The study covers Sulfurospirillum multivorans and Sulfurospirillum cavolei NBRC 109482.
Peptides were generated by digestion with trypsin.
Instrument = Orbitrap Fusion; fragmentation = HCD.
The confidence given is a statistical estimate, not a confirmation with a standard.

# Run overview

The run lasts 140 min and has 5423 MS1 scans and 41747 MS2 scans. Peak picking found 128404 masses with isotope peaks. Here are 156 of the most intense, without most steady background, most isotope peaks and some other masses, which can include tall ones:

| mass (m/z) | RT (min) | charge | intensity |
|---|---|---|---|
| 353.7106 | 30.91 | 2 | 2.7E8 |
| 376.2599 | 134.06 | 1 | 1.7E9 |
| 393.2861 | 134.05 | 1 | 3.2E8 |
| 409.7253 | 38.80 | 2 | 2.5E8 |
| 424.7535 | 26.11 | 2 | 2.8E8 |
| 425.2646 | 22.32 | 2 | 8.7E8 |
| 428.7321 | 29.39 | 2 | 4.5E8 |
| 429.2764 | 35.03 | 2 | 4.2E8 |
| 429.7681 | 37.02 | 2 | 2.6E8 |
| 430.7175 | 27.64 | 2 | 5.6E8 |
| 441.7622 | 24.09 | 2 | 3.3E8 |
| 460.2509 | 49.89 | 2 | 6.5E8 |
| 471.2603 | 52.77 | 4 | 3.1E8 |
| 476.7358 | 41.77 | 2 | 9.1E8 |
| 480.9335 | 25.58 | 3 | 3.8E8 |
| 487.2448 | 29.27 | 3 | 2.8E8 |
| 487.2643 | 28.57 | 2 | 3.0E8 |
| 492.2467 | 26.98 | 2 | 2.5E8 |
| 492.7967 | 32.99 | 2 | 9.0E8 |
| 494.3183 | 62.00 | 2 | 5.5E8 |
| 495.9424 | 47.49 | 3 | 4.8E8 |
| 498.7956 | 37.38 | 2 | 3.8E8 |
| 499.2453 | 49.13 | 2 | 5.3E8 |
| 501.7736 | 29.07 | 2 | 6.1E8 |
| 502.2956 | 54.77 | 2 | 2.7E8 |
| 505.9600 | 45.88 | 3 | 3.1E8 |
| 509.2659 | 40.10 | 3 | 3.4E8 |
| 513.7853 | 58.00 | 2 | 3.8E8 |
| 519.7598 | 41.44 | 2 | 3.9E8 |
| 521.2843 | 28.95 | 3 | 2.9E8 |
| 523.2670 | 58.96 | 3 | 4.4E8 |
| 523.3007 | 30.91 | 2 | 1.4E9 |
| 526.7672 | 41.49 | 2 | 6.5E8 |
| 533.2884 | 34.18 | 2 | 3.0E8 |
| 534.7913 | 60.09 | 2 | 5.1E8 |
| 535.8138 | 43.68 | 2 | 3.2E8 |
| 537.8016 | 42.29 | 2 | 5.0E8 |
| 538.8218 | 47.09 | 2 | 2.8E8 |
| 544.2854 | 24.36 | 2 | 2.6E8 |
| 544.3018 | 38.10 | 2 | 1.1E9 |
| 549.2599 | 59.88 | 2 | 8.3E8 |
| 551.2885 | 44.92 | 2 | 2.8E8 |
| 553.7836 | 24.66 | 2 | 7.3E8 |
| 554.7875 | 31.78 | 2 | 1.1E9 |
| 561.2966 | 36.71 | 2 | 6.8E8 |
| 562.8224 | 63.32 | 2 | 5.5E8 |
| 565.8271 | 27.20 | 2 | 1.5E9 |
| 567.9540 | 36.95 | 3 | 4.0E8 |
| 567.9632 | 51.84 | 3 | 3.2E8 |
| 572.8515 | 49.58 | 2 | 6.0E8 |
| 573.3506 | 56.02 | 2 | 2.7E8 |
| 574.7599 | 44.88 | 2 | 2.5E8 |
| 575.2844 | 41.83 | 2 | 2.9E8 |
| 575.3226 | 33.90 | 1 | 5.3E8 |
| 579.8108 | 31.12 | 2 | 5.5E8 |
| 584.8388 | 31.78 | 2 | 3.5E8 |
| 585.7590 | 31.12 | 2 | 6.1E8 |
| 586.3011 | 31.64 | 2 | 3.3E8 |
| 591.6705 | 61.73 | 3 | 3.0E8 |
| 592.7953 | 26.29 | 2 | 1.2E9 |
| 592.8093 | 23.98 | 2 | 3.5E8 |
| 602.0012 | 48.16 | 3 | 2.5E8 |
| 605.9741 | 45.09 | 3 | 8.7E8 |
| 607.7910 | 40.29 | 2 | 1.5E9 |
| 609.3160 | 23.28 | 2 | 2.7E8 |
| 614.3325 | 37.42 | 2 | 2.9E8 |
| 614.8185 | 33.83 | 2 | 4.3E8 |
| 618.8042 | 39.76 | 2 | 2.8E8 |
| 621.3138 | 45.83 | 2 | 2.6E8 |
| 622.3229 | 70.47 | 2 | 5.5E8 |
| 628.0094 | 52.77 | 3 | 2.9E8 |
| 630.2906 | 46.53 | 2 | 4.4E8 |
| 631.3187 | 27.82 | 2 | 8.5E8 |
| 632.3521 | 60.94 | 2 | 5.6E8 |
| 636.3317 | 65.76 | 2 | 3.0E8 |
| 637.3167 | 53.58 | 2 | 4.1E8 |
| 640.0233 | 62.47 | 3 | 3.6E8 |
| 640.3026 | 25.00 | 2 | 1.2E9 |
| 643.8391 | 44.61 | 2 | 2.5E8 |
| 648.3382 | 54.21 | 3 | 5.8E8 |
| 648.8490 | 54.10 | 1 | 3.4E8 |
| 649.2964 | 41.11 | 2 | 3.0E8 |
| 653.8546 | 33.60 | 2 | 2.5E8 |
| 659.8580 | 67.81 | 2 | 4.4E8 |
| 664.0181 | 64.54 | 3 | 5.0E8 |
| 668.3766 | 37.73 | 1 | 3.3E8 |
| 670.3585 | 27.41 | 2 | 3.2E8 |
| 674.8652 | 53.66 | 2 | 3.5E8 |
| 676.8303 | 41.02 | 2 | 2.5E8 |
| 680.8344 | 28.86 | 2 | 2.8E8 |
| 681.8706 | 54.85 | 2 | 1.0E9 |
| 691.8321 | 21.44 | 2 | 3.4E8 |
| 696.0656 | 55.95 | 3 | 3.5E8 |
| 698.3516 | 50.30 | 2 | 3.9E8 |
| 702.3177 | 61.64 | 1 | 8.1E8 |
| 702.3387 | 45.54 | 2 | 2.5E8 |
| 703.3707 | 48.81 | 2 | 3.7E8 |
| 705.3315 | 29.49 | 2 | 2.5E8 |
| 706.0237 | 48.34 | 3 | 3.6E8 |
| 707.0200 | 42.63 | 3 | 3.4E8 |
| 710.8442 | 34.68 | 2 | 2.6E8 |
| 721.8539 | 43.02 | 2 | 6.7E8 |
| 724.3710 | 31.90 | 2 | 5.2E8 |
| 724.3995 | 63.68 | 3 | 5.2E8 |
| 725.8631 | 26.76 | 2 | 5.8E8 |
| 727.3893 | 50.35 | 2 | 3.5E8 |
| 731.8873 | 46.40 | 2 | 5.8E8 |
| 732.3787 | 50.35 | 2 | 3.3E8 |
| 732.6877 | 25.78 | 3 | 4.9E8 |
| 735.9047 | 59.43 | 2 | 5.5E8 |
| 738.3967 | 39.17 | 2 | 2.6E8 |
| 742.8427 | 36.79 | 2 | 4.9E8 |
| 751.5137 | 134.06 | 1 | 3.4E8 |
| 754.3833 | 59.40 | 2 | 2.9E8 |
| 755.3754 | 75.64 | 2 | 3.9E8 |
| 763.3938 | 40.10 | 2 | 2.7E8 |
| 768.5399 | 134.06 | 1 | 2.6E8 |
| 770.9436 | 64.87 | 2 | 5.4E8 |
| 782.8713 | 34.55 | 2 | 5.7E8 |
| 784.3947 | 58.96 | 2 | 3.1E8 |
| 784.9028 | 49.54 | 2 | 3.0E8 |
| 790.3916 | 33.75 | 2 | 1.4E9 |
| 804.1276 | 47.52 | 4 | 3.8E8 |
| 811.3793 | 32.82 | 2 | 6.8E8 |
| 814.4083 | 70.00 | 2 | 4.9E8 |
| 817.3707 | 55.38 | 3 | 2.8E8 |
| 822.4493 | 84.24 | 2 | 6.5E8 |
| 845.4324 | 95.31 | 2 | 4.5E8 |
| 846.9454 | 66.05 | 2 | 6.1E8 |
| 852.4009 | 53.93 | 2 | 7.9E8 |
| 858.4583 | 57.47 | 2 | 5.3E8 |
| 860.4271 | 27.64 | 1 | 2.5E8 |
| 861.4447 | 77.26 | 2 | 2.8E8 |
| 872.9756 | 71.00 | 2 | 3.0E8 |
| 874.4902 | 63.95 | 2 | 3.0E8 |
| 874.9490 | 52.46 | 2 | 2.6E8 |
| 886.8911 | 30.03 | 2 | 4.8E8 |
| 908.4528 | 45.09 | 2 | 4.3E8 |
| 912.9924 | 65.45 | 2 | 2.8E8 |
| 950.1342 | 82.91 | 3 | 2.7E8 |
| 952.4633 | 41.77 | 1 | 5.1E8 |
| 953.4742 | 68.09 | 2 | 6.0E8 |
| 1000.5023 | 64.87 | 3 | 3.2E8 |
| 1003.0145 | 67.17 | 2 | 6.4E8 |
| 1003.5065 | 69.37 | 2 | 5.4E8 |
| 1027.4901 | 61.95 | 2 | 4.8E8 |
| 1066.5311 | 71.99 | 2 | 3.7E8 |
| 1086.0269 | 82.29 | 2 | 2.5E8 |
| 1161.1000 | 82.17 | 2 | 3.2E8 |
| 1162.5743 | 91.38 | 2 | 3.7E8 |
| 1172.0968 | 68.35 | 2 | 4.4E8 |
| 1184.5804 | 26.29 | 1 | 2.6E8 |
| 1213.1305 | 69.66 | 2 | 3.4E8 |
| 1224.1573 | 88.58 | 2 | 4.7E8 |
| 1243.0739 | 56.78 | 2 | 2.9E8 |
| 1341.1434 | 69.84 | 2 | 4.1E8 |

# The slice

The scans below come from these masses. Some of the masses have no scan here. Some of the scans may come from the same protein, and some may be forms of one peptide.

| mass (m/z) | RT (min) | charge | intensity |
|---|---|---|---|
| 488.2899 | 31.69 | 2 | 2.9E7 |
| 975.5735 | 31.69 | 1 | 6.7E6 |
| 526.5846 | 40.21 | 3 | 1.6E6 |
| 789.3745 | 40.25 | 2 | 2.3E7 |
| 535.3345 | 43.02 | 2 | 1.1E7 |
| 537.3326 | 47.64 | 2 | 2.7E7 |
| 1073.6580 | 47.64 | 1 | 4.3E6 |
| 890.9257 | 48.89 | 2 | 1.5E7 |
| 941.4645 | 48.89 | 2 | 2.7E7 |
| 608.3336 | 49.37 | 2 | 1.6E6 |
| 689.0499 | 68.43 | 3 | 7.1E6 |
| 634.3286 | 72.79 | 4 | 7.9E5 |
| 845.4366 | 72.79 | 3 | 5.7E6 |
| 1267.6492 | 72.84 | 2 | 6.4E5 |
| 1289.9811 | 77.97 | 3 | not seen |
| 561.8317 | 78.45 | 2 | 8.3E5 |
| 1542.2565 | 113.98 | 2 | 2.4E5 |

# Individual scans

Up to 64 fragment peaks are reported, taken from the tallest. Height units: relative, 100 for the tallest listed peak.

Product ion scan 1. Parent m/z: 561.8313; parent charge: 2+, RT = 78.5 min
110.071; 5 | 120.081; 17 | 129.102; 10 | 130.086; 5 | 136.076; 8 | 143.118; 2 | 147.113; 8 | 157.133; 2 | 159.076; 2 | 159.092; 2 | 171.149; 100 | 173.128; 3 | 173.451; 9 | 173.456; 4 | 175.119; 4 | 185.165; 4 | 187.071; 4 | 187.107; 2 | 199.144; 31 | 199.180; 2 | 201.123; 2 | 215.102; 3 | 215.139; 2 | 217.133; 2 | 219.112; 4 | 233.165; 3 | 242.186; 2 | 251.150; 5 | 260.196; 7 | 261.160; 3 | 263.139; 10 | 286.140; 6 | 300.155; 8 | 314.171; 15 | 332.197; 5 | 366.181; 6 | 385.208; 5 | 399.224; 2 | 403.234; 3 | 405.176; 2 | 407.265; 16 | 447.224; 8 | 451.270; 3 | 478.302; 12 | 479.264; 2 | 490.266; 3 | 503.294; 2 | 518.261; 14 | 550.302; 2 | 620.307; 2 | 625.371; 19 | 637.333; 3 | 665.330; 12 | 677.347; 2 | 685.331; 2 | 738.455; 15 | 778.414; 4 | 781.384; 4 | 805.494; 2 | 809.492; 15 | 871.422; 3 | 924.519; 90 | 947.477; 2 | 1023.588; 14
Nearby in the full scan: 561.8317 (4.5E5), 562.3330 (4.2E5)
Shortlist:
1) VVDALFAFLK (99%)
Source protein: Nitrous-oxide reductase (nosZ, A0AA86E332)
Interpreted peaks: 120.081 is imm F; 129.102 is y1-H2O+; 130.086 is y1-NH3+; 147.113 is y1+; 159.076 is int(DA-CO); 171.149 is a2+; 187.071 is int(DA); 187.107 is int(VD-CO); 199.144 is b2+; 215.102 is int(VD); 219.112 is int(FA); 233.165 is int(LF-CO); 242.186 is y2-H2O+; 260.196 is y2+; 261.160 is int(LF); 286.140 is int(VDA); 300.155 is int(DAL); 314.171 is b3+; 332.197 is int(ALF); 366.181 is int(FAF); 385.208 is b4+; 399.224 is int(VDAL); 403.234 is int(ALFA); 407.265 is y3+; 447.224 is int(DALF); 478.302 is y4+; 479.264 is int(LFAF); 503.294 is y9-H2O++; 625.371 is y5+; 738.455 is y6+; 809.492 is y7+; 924.519 is y8+; 1023.588 is y9+

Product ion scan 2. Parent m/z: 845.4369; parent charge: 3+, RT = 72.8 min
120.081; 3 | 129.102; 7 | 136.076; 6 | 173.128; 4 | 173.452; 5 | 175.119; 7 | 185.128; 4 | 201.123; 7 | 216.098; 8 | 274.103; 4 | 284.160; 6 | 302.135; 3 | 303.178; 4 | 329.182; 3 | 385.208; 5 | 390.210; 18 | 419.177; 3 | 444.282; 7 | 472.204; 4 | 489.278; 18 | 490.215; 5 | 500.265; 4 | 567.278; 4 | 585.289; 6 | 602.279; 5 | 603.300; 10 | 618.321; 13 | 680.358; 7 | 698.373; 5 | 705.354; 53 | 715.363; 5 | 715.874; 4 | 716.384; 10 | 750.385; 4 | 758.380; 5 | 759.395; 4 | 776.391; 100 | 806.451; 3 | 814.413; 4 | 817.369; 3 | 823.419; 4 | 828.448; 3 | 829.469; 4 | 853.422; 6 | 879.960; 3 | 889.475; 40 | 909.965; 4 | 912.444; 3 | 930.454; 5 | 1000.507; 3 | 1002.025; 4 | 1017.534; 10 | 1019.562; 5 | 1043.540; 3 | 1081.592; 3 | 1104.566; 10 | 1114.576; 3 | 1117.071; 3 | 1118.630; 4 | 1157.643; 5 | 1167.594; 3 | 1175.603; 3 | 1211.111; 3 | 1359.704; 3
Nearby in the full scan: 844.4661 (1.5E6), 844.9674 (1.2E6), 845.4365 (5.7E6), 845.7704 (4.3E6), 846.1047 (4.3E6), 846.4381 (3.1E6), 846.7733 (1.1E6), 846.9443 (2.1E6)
Shortlist:
1) ISTTEAIIKEASDASQIASEVSQR (99%)
Source protein: Methyl-accepting chemotaxis protein (SMUL_1608, A0AA86ANW8)
Interpreted peaks: 173.128 is a2+; 175.119 is y1+; 185.128 is int(AI); 201.123 is b2+; 216.098 is int(SQ); 274.103 is int(ASD); 284.160 is b3-H2O+; 302.135 is int(TEA); 303.178 is y2+; 329.182 is int(KEA); 385.208 is b4-H2O+; 390.210 is y3+; 419.177 is int(STTE); 489.278 is y4+; 500.265 is y9-H2O++; 585.289 is b6-H2O+; 603.300 is b6+; 618.321 is y5+; 680.358 is b13++; 698.373 is b7-H2O+; 705.354 is y6+; 715.874 is b14++; 716.384 is b7+; 750.385 is b15-H2O++; 758.380 is y7-H2O+; 759.395 is b15++; 776.391 is y7+; 814.413 is b16-H2O++; 823.419 is b16++; 829.469 is b8+; 853.422 is y16++; 879.960 is b17++; 889.475 is y8+; 909.965 is y17++; 1000.507 is y9-NH3+; 1002.025 is y19++; 1017.534 is y9+; 1104.566 is y10+; 1117.071 is y21++; 1157.643 is b11+; 1167.594 is y22++; 1175.603 is y11+; 1211.111 is y23++; 1359.704 is b13+

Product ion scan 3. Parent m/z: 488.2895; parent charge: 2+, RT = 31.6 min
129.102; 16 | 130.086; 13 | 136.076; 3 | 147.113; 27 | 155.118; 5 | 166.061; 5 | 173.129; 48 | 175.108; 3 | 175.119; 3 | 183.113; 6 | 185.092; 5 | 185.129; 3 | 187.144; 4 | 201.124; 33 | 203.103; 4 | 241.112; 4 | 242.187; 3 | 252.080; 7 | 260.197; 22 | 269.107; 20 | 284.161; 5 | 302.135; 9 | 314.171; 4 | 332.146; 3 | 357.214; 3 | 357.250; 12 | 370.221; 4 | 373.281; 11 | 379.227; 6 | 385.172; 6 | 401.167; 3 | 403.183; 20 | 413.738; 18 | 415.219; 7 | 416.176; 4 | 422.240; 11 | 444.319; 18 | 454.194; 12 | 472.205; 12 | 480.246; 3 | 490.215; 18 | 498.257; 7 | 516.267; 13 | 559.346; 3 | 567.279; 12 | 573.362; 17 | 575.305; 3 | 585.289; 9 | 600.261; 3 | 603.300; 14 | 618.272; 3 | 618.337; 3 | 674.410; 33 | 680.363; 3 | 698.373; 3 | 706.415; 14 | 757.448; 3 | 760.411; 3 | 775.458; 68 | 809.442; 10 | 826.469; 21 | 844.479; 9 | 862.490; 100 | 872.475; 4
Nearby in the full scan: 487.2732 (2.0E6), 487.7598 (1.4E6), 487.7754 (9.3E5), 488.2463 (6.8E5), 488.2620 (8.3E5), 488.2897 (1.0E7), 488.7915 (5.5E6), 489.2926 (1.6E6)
Shortlist:
1) ISTTEAIIK (99%)
Source protein: Methyl-accepting chemotaxis protein (SMUL_1608, A0AA86ANW8)
Interpreted peaks: 129.102 is y1-H2O+; 130.086 is y1-NH3+; 147.113 is y1+; 173.129 is a2+; 175.108 is int(TT-CO); 183.113 is b2-H2O+; 185.092 is int(TT-H2O); 185.129 is int(AI); 201.124 is b2+; 203.103 is int(TT); 242.187 is y2-H2O+; 260.197 is y2+; 284.161 is b3-H2O+; 302.135 is int(TEA); 314.171 is int(EAI); 332.146 is int(TTE); 373.281 is y3+; 379.227 is y7-H2O++; 403.183 is int(TTEA); 415.219 is int(TEAI); 444.319 is y4+; 573.362 is y5+; 575.305 is a6+; 585.289 is b6-H2O+; 603.300 is b6+; 674.410 is y6+; 698.373 is b7-H2O+; 757.448 is y7-H2O+; 775.458 is y7+; 844.479 is y8-H2O+; 862.490 is y8+

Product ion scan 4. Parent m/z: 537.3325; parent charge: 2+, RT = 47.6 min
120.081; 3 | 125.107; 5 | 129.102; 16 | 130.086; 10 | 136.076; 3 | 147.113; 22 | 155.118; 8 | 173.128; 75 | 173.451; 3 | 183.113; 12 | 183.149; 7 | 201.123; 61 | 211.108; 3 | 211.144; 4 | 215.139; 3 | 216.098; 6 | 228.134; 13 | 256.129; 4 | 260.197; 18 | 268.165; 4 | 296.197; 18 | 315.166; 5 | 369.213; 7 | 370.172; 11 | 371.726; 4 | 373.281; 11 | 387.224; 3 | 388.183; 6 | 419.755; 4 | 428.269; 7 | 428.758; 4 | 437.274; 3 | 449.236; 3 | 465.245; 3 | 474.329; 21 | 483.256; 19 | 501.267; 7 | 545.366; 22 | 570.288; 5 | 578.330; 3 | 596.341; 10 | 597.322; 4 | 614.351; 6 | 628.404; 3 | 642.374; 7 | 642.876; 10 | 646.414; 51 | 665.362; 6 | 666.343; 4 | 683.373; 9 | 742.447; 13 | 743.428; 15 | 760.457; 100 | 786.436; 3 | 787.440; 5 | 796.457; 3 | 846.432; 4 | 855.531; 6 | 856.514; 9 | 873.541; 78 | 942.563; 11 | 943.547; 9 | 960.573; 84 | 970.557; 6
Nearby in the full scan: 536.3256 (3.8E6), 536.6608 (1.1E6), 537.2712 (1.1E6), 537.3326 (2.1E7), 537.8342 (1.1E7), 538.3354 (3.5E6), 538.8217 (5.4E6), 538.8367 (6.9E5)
Shortlist:
1) LSLNTATIIK (99%)
Source protein: Methyl-accepting chemotaxis protein (SMUL_1608, A0AA86ANW8)
Interpreted peaks: 129.102 is y1-H2O+; 130.086 is y1-NH3+; 147.113 is y1+; 173.128 is a2+; 183.113 is b2-H2O+; 201.123 is b2+; 215.139 is int(TI); 216.098 is int(NT); 228.134 is int(LN); 260.197 is y2+; 296.197 is b3-H2O+; 315.166 is int(SLN); 371.726 is y7-H2O++; 373.281 is y3+; 387.224 is int(TATI); 388.183 is int(NTAT); 428.269 is y8-H2O++; 428.758 is y8-NH3++; 437.274 is y8++; 474.329 is y4+; 545.366 is y5+; 628.404 is y6-H2O+; 646.414 is y6+; 683.373 is b7-H2O+; 742.447 is y7-H2O+; 743.428 is y7-NH3+; 760.457 is y7+; 796.457 is b8-H2O+; 855.531 is y8-H2O+; 856.514 is y8-NH3+; 873.541 is y8+; 942.563 is y9-H2O+; 943.547 is y9-NH3+; 960.573 is y9+

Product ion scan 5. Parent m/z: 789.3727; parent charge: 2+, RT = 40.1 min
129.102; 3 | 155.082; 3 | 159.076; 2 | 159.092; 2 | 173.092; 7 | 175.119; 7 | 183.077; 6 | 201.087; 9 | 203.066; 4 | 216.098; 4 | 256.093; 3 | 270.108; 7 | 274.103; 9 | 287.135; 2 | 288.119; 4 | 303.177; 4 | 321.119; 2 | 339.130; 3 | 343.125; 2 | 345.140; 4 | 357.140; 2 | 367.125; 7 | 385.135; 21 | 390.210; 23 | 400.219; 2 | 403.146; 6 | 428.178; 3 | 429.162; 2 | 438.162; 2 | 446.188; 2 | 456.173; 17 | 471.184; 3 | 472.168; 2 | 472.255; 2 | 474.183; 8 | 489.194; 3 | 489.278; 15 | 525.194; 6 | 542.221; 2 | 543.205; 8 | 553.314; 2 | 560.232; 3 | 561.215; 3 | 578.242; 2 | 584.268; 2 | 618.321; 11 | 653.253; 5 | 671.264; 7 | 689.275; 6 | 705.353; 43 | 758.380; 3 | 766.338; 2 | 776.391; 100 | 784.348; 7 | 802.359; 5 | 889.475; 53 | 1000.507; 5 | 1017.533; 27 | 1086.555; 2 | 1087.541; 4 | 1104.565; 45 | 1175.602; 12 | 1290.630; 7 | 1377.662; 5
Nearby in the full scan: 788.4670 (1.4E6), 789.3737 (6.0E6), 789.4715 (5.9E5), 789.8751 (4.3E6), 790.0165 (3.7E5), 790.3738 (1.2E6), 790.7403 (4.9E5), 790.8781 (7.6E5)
Compared with scan 2, the neutral mass is about 956.56 Da lighter. Recurring here: that scan's y4+, y5+, y6+, y7+, y8+, y9+, y10+ and y11+. Moved by the same mass: scan 2's b11+ to 201.087 (b2+ here), b13+ to 403.146 (b4+ here).
Shortlist:
1) EASDASQIASEVSQR (99%)
Source protein: Methyl-accepting chemotaxis protein (SMUL_1608, A0AA86ANW8)
Interpreted peaks: 159.076 is int(AS); 173.092 is a2+; 175.119 is y1+; 183.077 is b2-H2O+; 201.087 is b2+; 203.066 is int(SD); 216.098 is int(SQ); 256.093 is int(ASD-H2O); 270.108 is b3-H2O+; 274.103 is int(ASD); 287.135 is int(ASQ); 288.119 is b3+; 303.177 is y2+; 345.140 is int(ASDA); 385.135 is b4-H2O+; 390.210 is y3+; 400.219 is int(ASQI); 403.146 is b4+; 446.188 is a5+; 456.173 is b5-H2O+; 472.255 is y4-NH3+; 474.183 is b5+; 489.278 is y4+; 543.205 is b6-H2O+; 561.215 is b6+; 618.321 is y5+; 671.264 is b7-H2O+; 689.275 is b7+; 705.353 is y6+; 758.380 is y7-H2O+; 776.391 is y7+; 784.348 is b8-H2O+; 802.359 is b8+; 889.475 is y8+; 1000.507 is y9-NH3+; 1017.533 is y9+; 1086.555 is y10-H2O+; 1087.541 is y10-NH3+; 1104.565 is y10+; 1175.602 is y11+; 1290.630 is y12+; 1377.662 is y13+

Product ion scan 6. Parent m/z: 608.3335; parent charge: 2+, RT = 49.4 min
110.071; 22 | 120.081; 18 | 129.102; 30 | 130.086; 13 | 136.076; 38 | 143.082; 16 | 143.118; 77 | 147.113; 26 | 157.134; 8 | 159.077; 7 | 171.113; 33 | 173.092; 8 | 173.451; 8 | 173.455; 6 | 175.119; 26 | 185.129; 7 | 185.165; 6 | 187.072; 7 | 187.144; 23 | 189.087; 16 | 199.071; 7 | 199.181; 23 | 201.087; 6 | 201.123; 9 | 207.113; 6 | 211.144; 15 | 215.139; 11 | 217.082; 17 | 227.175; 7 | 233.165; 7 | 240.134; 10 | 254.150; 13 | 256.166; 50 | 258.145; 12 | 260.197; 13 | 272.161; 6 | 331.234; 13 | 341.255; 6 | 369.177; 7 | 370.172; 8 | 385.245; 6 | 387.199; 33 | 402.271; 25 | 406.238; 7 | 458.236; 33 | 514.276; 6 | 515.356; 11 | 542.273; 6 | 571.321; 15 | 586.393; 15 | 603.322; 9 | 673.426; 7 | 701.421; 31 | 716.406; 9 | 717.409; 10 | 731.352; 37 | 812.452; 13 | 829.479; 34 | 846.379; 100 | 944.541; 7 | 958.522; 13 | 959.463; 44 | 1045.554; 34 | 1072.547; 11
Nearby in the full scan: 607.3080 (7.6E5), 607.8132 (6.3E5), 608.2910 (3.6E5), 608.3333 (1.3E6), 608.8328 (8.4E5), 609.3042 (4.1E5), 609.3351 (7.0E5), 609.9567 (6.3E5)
Shortlist:
1) GLSEQDAIAALK (99%)
Source protein: Nitrous-oxide reductase (nosZ, A0AA86E332)
Interpreted peaks: 129.102 is y1-H2O+; 130.086 is y1-NH3+; 143.118 is a2+; 147.113 is y1+; 171.113 is b2+; 240.134 is b3-H2O+; 256.166 is int(AIA); 258.145 is b3+; 260.197 is y2+; 331.234 is y3+; 369.177 is b4-H2O+; 385.245 is y4-NH3+; 402.271 is y4+; 406.238 is y8-H2O++; 514.276 is y10-H2O++; 515.356 is y5+; 586.393 is y6+; 701.421 is y7+; 812.452 is y8-NH3+; 829.479 is y8+; 958.522 is y9+; 1045.554 is y10+

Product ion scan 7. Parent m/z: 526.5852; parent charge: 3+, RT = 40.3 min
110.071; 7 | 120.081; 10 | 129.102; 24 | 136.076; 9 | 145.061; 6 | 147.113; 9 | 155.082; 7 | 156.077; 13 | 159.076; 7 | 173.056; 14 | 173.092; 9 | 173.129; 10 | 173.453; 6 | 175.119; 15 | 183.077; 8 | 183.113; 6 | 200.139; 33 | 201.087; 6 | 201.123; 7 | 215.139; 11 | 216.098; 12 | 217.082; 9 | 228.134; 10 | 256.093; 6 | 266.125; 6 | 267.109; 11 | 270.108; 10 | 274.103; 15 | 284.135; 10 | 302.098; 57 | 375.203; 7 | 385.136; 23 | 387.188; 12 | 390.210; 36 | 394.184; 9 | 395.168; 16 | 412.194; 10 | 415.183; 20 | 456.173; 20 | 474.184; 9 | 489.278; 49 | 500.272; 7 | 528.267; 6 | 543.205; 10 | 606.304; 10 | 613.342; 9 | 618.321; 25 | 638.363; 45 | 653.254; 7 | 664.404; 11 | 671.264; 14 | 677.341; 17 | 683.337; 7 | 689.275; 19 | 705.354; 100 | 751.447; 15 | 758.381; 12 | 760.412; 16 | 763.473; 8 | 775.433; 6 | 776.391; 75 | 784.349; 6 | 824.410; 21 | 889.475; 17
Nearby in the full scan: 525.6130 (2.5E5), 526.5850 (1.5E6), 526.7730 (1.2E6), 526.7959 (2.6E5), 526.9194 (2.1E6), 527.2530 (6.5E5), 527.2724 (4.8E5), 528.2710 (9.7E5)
Same neutral mass as scan 5, at another charge and at about the same time. The peaks in common include scan 5's b7+, y1+, y3+, y4+, y5+, y6+, y7+ and y8+.
Shortlist:
1) EASDASQIASEVSQR (99%)
Source protein: Methyl-accepting chemotaxis protein (SMUL_1608, A0AA86ANW8)
Interpreted peaks: 159.076 is int(AS); 173.092 is a2+; 175.119 is y1+; 183.077 is b2-H2O+; 201.087 is b2+; 216.098 is int(SQ); 217.082 is int(SE); 256.093 is int(ASD-H2O); 270.108 is b3-H2O+; 274.103 is int(ASD); 385.136 is b4-H2O+; 387.188 is int(ASEV); 390.210 is y3+; 456.173 is b5-H2O+; 474.184 is b5+; 489.278 is y4+; 543.205 is b6-H2O+; 618.321 is y5+; 671.264 is b7-H2O+; 689.275 is b7+; 705.354 is y6+; 758.381 is y7-H2O+; 776.391 is y7+; 784.349 is b8-H2O+; 889.475 is y8+

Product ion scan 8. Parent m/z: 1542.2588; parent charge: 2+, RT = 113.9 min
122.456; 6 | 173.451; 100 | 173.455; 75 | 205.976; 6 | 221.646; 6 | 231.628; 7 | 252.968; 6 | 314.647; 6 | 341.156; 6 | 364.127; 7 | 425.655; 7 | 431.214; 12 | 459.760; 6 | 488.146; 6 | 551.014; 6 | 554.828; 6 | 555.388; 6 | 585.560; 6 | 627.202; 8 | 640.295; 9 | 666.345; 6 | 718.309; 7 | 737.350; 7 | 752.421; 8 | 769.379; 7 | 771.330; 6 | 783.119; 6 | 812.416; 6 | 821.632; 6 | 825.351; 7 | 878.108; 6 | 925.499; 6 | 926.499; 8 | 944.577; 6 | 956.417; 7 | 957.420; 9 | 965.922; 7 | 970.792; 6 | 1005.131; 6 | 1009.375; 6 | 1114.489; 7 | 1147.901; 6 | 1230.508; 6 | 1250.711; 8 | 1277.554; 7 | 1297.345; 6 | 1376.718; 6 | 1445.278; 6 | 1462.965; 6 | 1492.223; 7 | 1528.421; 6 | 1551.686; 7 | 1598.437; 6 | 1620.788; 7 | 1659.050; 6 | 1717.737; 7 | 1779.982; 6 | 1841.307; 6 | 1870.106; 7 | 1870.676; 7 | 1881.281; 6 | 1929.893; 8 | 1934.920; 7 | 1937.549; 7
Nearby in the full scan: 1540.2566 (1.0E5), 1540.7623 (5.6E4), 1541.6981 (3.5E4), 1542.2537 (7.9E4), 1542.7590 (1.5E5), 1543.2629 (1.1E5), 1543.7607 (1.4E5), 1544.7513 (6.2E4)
Shortlist:
1) SLTEINATINVIVQNIMDASGQMSENYK (60%)
2) something unlisted (40%)
Source protein: Methyl-accepting chemotaxis protein (SMUL_1608, A0AA86ANW8), if the peptide is right
Interpreted peaks: 431.214 is b4+; 640.295 is y5+; 771.330 is y6+; 812.416 is b8-H2O+; 925.499 is b9-H2O+; 956.417 is y8+; 1114.489 is y10+

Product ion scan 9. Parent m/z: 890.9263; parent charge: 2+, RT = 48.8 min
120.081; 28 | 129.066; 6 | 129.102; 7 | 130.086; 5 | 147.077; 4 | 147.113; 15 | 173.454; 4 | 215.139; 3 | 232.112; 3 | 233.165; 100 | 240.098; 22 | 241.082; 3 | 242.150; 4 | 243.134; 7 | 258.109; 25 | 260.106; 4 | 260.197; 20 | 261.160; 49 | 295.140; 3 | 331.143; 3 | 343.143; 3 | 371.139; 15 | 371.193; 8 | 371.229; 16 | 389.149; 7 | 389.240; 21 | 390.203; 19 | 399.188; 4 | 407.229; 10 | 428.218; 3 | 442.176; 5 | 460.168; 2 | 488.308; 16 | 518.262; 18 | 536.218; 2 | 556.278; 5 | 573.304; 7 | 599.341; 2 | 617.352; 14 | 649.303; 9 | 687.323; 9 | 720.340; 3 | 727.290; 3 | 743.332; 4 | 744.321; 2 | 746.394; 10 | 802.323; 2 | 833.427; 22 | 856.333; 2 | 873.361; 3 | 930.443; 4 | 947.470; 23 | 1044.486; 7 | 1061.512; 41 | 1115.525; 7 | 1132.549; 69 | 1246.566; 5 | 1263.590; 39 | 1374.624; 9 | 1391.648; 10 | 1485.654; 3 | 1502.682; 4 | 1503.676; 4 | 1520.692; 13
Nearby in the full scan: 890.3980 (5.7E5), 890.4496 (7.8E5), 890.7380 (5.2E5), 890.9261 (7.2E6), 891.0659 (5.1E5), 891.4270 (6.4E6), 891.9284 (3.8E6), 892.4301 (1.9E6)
Shortlist:
1) FIEQMANNSEEVELK (99%)
Source protein: Methyl-accepting chemotaxis protein (SMUL_1608, A0AA86ANW8)
Interpreted peaks: 120.081 is imm F; 129.102 is y1-H2O+; 130.086 is y1-NH3+; 147.113 is y1+; 215.139 is int(IE-CO); 232.112 is int(QM-CO); 233.165 is a2+; 240.098 is int(EQ-H2O); 243.134 is int(IE); 258.109 is int(EQ); 260.106 is int(QM); 260.197 is y2+; 261.160 is b2+; 331.143 is int(QMA); 371.139 is int(EQM-H2O); 371.193 is int(IEQ); 371.229 is y3-H2O+; 389.149 is int(EQM); 389.240 is y3+; 390.203 is b3+; 460.168 is int(NSEE); 488.308 is y4+; 518.262 is b4+; 599.341 is y5-H2O+; 617.352 is y5+; 649.303 is b5+; 687.323 is y12-H2O++; 720.340 is b6+; 746.394 is y6+; 833.427 is y7+; 930.443 is y8-NH3+; 947.470 is y8+; 1044.486 is y9-NH3+; 1061.512 is y9+; 1115.525 is y10-NH3+; 1132.549 is y10+; 1246.566 is y11-NH3+; 1263.590 is y11+; 1391.648 is y12+; 1502.682 is y13-H2O+; 1503.676 is y13-NH3+; 1520.692 is y13+

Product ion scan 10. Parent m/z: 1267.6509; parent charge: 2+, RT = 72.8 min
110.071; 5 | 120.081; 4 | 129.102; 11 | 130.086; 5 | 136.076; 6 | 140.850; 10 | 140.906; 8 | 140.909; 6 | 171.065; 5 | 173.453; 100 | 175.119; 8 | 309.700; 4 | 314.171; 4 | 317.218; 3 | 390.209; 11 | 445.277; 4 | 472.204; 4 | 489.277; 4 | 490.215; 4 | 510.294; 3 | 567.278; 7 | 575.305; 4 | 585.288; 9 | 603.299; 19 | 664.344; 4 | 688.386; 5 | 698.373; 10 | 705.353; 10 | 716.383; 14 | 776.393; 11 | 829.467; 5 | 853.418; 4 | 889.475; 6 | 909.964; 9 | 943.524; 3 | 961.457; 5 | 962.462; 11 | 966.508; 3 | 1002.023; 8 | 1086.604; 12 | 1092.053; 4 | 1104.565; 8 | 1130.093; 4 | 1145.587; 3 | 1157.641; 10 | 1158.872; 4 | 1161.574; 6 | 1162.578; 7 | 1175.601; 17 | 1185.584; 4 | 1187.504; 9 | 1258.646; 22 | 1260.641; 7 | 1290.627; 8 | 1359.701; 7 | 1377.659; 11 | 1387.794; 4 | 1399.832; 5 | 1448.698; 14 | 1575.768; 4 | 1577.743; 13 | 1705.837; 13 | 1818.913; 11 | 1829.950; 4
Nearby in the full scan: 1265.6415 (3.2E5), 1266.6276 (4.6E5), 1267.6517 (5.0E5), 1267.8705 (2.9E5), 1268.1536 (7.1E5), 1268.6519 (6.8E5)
The same neutral mass as scan 2, at another charge and at about the same time. Recurring here: scan 2's y6+, y7+, y8+, y10+, y11+, y16++, y17++ and y19++.
Shortlist:
1) ISTTEAIIKEASDASQIASEVSQR (99%)
Source protein: Methyl-accepting chemotaxis protein (SMUL_1608, A0AA86ANW8)
Interpreted peaks: 175.119 is y1+; 314.171 is int(EAI); 390.209 is y3+; 489.277 is y4+; 575.305 is a6+; 585.288 is b6-H2O+; 603.299 is b6+; 688.386 is a7+; 698.373 is b7-H2O+; 705.353 is y6+; 716.383 is b7+; 776.393 is y7+; 829.467 is b8+; 853.418 is y16++; 889.475 is y8+; 909.964 is y17++; 966.508 is y18++; 1002.023 is y19++; 1086.604 is b10+; 1104.565 is y10+; 1157.641 is b11+; 1175.601 is y11+; 1258.646 is precursor-H2O++; 1290.627 is y12+; 1359.701 is b13+; 1377.659 is y13+; 1448.698 is y14+; 1577.743 is y15+; 1705.837 is y16+; 1818.913 is y17+; 1829.950 is b18+

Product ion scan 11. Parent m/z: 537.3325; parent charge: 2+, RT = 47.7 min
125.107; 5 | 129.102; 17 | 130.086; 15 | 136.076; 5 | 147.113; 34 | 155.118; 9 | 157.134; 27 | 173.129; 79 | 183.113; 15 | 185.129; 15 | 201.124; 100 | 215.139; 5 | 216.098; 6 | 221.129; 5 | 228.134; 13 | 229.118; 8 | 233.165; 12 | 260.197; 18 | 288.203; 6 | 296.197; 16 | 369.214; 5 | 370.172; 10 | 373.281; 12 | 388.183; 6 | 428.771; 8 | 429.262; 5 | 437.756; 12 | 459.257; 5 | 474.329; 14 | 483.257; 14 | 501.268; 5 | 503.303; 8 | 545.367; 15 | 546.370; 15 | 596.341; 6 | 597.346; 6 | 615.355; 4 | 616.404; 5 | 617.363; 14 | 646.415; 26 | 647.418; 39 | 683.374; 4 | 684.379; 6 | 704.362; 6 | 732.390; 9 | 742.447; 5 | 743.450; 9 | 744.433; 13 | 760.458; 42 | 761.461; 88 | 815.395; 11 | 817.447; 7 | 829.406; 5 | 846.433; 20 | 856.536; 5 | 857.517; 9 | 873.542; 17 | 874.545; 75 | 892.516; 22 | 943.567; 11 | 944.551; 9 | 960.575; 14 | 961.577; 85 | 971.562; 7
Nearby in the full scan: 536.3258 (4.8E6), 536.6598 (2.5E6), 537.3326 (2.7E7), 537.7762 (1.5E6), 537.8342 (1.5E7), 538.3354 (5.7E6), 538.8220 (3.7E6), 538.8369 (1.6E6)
Same precursor as scan 4 and at about the same time. Recurring here: that scan's y2+, y3+, y4+, y5+, y6+, y7+, y8+ and y9+.
Shortlist:
1) LSLNTATIIK (99%)
Source protein: Methyl-accepting chemotaxis protein (SMUL_1608, A0AA86ANW8)
Interpreted peaks: 129.102 is y1-H2O+; 130.086 is y1-NH3+; 147.113 is y1+; 173.129 is a2+; 183.113 is b2-H2O+; 201.124 is b2+; 260.197 is y2+; 296.197 is b3-H2O+; 373.281 is y3+; 388.183 is int(NTAT); 474.329 is y4+; 545.367 is y5+; 646.415 is y6+; 683.374 is b7-H2O+; 742.447 is y7-H2O+; 760.458 is y7+; 873.542 is y8+; 960.575 is y9+

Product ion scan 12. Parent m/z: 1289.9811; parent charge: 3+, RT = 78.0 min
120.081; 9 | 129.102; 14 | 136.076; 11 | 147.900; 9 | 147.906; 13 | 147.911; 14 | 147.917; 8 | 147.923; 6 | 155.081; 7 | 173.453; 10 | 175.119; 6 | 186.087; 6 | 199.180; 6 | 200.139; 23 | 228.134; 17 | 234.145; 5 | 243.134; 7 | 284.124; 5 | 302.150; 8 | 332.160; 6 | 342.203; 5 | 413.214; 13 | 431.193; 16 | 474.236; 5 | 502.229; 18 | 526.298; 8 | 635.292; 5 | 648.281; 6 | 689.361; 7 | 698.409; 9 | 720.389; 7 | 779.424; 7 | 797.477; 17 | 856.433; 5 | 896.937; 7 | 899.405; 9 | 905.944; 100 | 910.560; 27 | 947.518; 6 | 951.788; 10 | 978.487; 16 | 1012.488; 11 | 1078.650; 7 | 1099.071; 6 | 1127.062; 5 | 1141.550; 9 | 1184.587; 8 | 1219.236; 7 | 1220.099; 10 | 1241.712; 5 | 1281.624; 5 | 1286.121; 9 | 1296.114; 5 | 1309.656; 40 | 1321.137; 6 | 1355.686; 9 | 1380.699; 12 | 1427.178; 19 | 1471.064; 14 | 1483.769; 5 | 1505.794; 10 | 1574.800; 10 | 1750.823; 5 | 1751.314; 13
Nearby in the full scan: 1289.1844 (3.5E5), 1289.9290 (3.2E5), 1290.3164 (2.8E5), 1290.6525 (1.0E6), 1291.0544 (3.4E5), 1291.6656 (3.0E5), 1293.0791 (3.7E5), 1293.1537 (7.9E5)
Shortlist:
1) NIGQIYESSLQNSSDVKNLNASSDELLNLSNTLASK via the M+1 peak (50%)
2) something unlisted (50%)
Source protein: Methyl-accepting chemotaxis protein (SMUL_1608, A0AA86ANW8), if the peptide is right
Interpreted peaks: 129.102 is y1-H2O+; 136.076 is imm Y; 200.139 is a2+; 228.134 is b2+; 234.145 is y2+; 413.214 is b4+; 526.298 is b5+; 689.361 is b6+; 720.389 is y7+; 947.518 is y9+; 1574.800 is y15-NH3+

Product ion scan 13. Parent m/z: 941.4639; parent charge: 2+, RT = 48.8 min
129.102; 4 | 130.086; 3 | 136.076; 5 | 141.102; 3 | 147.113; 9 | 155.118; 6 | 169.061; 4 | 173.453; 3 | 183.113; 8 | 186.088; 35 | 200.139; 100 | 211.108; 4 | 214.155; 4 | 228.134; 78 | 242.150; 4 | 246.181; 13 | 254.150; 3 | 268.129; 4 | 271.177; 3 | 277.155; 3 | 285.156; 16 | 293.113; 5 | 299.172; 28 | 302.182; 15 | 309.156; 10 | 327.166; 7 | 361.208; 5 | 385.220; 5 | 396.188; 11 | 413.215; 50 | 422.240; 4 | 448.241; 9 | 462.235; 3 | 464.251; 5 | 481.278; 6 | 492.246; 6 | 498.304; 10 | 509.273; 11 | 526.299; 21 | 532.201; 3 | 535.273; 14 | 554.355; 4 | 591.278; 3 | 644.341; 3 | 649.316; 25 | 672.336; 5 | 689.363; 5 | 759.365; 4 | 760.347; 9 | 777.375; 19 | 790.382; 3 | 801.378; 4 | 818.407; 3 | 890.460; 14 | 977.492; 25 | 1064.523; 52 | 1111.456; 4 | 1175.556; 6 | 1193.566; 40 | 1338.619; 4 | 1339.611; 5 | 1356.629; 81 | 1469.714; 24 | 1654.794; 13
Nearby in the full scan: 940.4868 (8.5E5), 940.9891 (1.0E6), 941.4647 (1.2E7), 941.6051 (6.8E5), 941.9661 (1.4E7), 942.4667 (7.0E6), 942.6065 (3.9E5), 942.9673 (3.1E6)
Shortlist:
1) NIGQIYESSLQNSSDVK (99%)
Source protein: Methyl-accepting chemotaxis protein (SMUL_1608, A0AA86ANW8)
Interpreted peaks: 129.102 is y1-H2O+; 130.086 is y1-NH3+; 136.076 is imm Y; 147.113 is y1+; 186.088 is int(GQ); 200.139 is a2+; 211.108 is b2-NH3+; 214.155 is int(QI-CO); 228.134 is b2+; 242.150 is int(QI); 246.181 is y2+; 268.129 is b3-NH3+; 277.155 is int(IY); 285.156 is b3+; 293.113 is int(YE); 299.172 is int(IGQ); 361.208 is y3+; 385.220 is a4+; 396.188 is b4-NH3+; 413.215 is b4+; 448.241 is y4+; 462.235 is int(GQIY); 498.304 is a5+; 509.273 is b5-NH3+; 526.299 is b5+; 535.273 is y5+; 649.316 is y6+; 672.336 is b6-NH3+; 689.363 is b6+; 759.365 is y7-H2O+; 760.347 is y7-NH3+; 777.375 is y7+; 790.382 is y14-H2O++; 801.378 is b7-NH3+; 818.407 is b7+; 890.460 is y8+; 977.492 is y9+; 1064.523 is y10+; 1175.556 is y11-H2O+; 1193.566 is y11+; 1338.619 is y12-H2O+; 1339.611 is y12-NH3+; 1356.629 is y12+; 1469.714 is y13+; 1654.794 is y15+

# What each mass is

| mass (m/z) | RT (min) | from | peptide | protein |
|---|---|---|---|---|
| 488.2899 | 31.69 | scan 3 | ISTTEAIIK | Methyl-accepting chemotaxis protein (A0AA86ANW8) |
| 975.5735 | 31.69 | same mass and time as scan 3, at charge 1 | ISTTEAIIK | Methyl-accepting chemotaxis protein (A0AA86ANW8) |
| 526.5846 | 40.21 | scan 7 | EASDASQIASEVSQR | Methyl-accepting chemotaxis protein (A0AA86ANW8) |
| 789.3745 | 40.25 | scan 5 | EASDASQIASEVSQR | Methyl-accepting chemotaxis protein (A0AA86ANW8) |
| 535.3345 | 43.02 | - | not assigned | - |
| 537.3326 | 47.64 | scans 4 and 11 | LSLNTATIIK | Methyl-accepting chemotaxis protein (A0AA86ANW8) |
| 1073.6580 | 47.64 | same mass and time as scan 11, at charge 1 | LSLNTATIIK | Methyl-accepting chemotaxis protein (A0AA86ANW8) |
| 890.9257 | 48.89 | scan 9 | FIEQMANNSEEVELK | Methyl-accepting chemotaxis protein (A0AA86ANW8) |
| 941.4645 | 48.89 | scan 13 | NIGQIYESSLQNSSDVK | Methyl-accepting chemotaxis protein (A0AA86ANW8) |
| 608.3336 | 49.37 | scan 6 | GLSEQDAIAALK | nosZ |
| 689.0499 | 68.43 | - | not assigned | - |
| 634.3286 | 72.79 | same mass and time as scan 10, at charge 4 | ISTTEAIIKEASDASQIASEVSQR | Methyl-accepting chemotaxis protein (A0AA86ANW8) |
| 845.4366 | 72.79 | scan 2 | ISTTEAIIKEASDASQIASEVSQR | Methyl-accepting chemotaxis protein (A0AA86ANW8) |
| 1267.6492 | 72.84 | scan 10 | ISTTEAIIKEASDASQIASEVSQR | Methyl-accepting chemotaxis protein (A0AA86ANW8) |
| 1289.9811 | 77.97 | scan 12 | NIGQIYESSLQNSSDVKNLNASSDELLNLSNTLASK via the M+1 peak (uncertain) | Methyl-accepting chemotaxis protein (A0AA86ANW8), if the peptide is right |
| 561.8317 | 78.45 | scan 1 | VVDALFAFLK | nosZ |
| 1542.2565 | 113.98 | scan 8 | SLTEINATINVIVQNIMDASGQMSENYK (uncertain) | Methyl-accepting chemotaxis protein (A0AA86ANW8), if the peptide is right |

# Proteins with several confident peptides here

- Scans 1 and 6: 2 peptides of Nitrous-oxide reductase (nosZ, A0AA86E332). These scans cover residues 36-47 and 680-689 of its 864 residues.
- Scans 2, 3, 4, 5, 7, 9, 10, 11 and 13: 6 peptides of Methyl-accepting chemotaxis protein (SMUL_1608, A0AA86ANW8). These scans cover residues 303-368 of its 393 residues. Scans 8 and 12 may belong here too.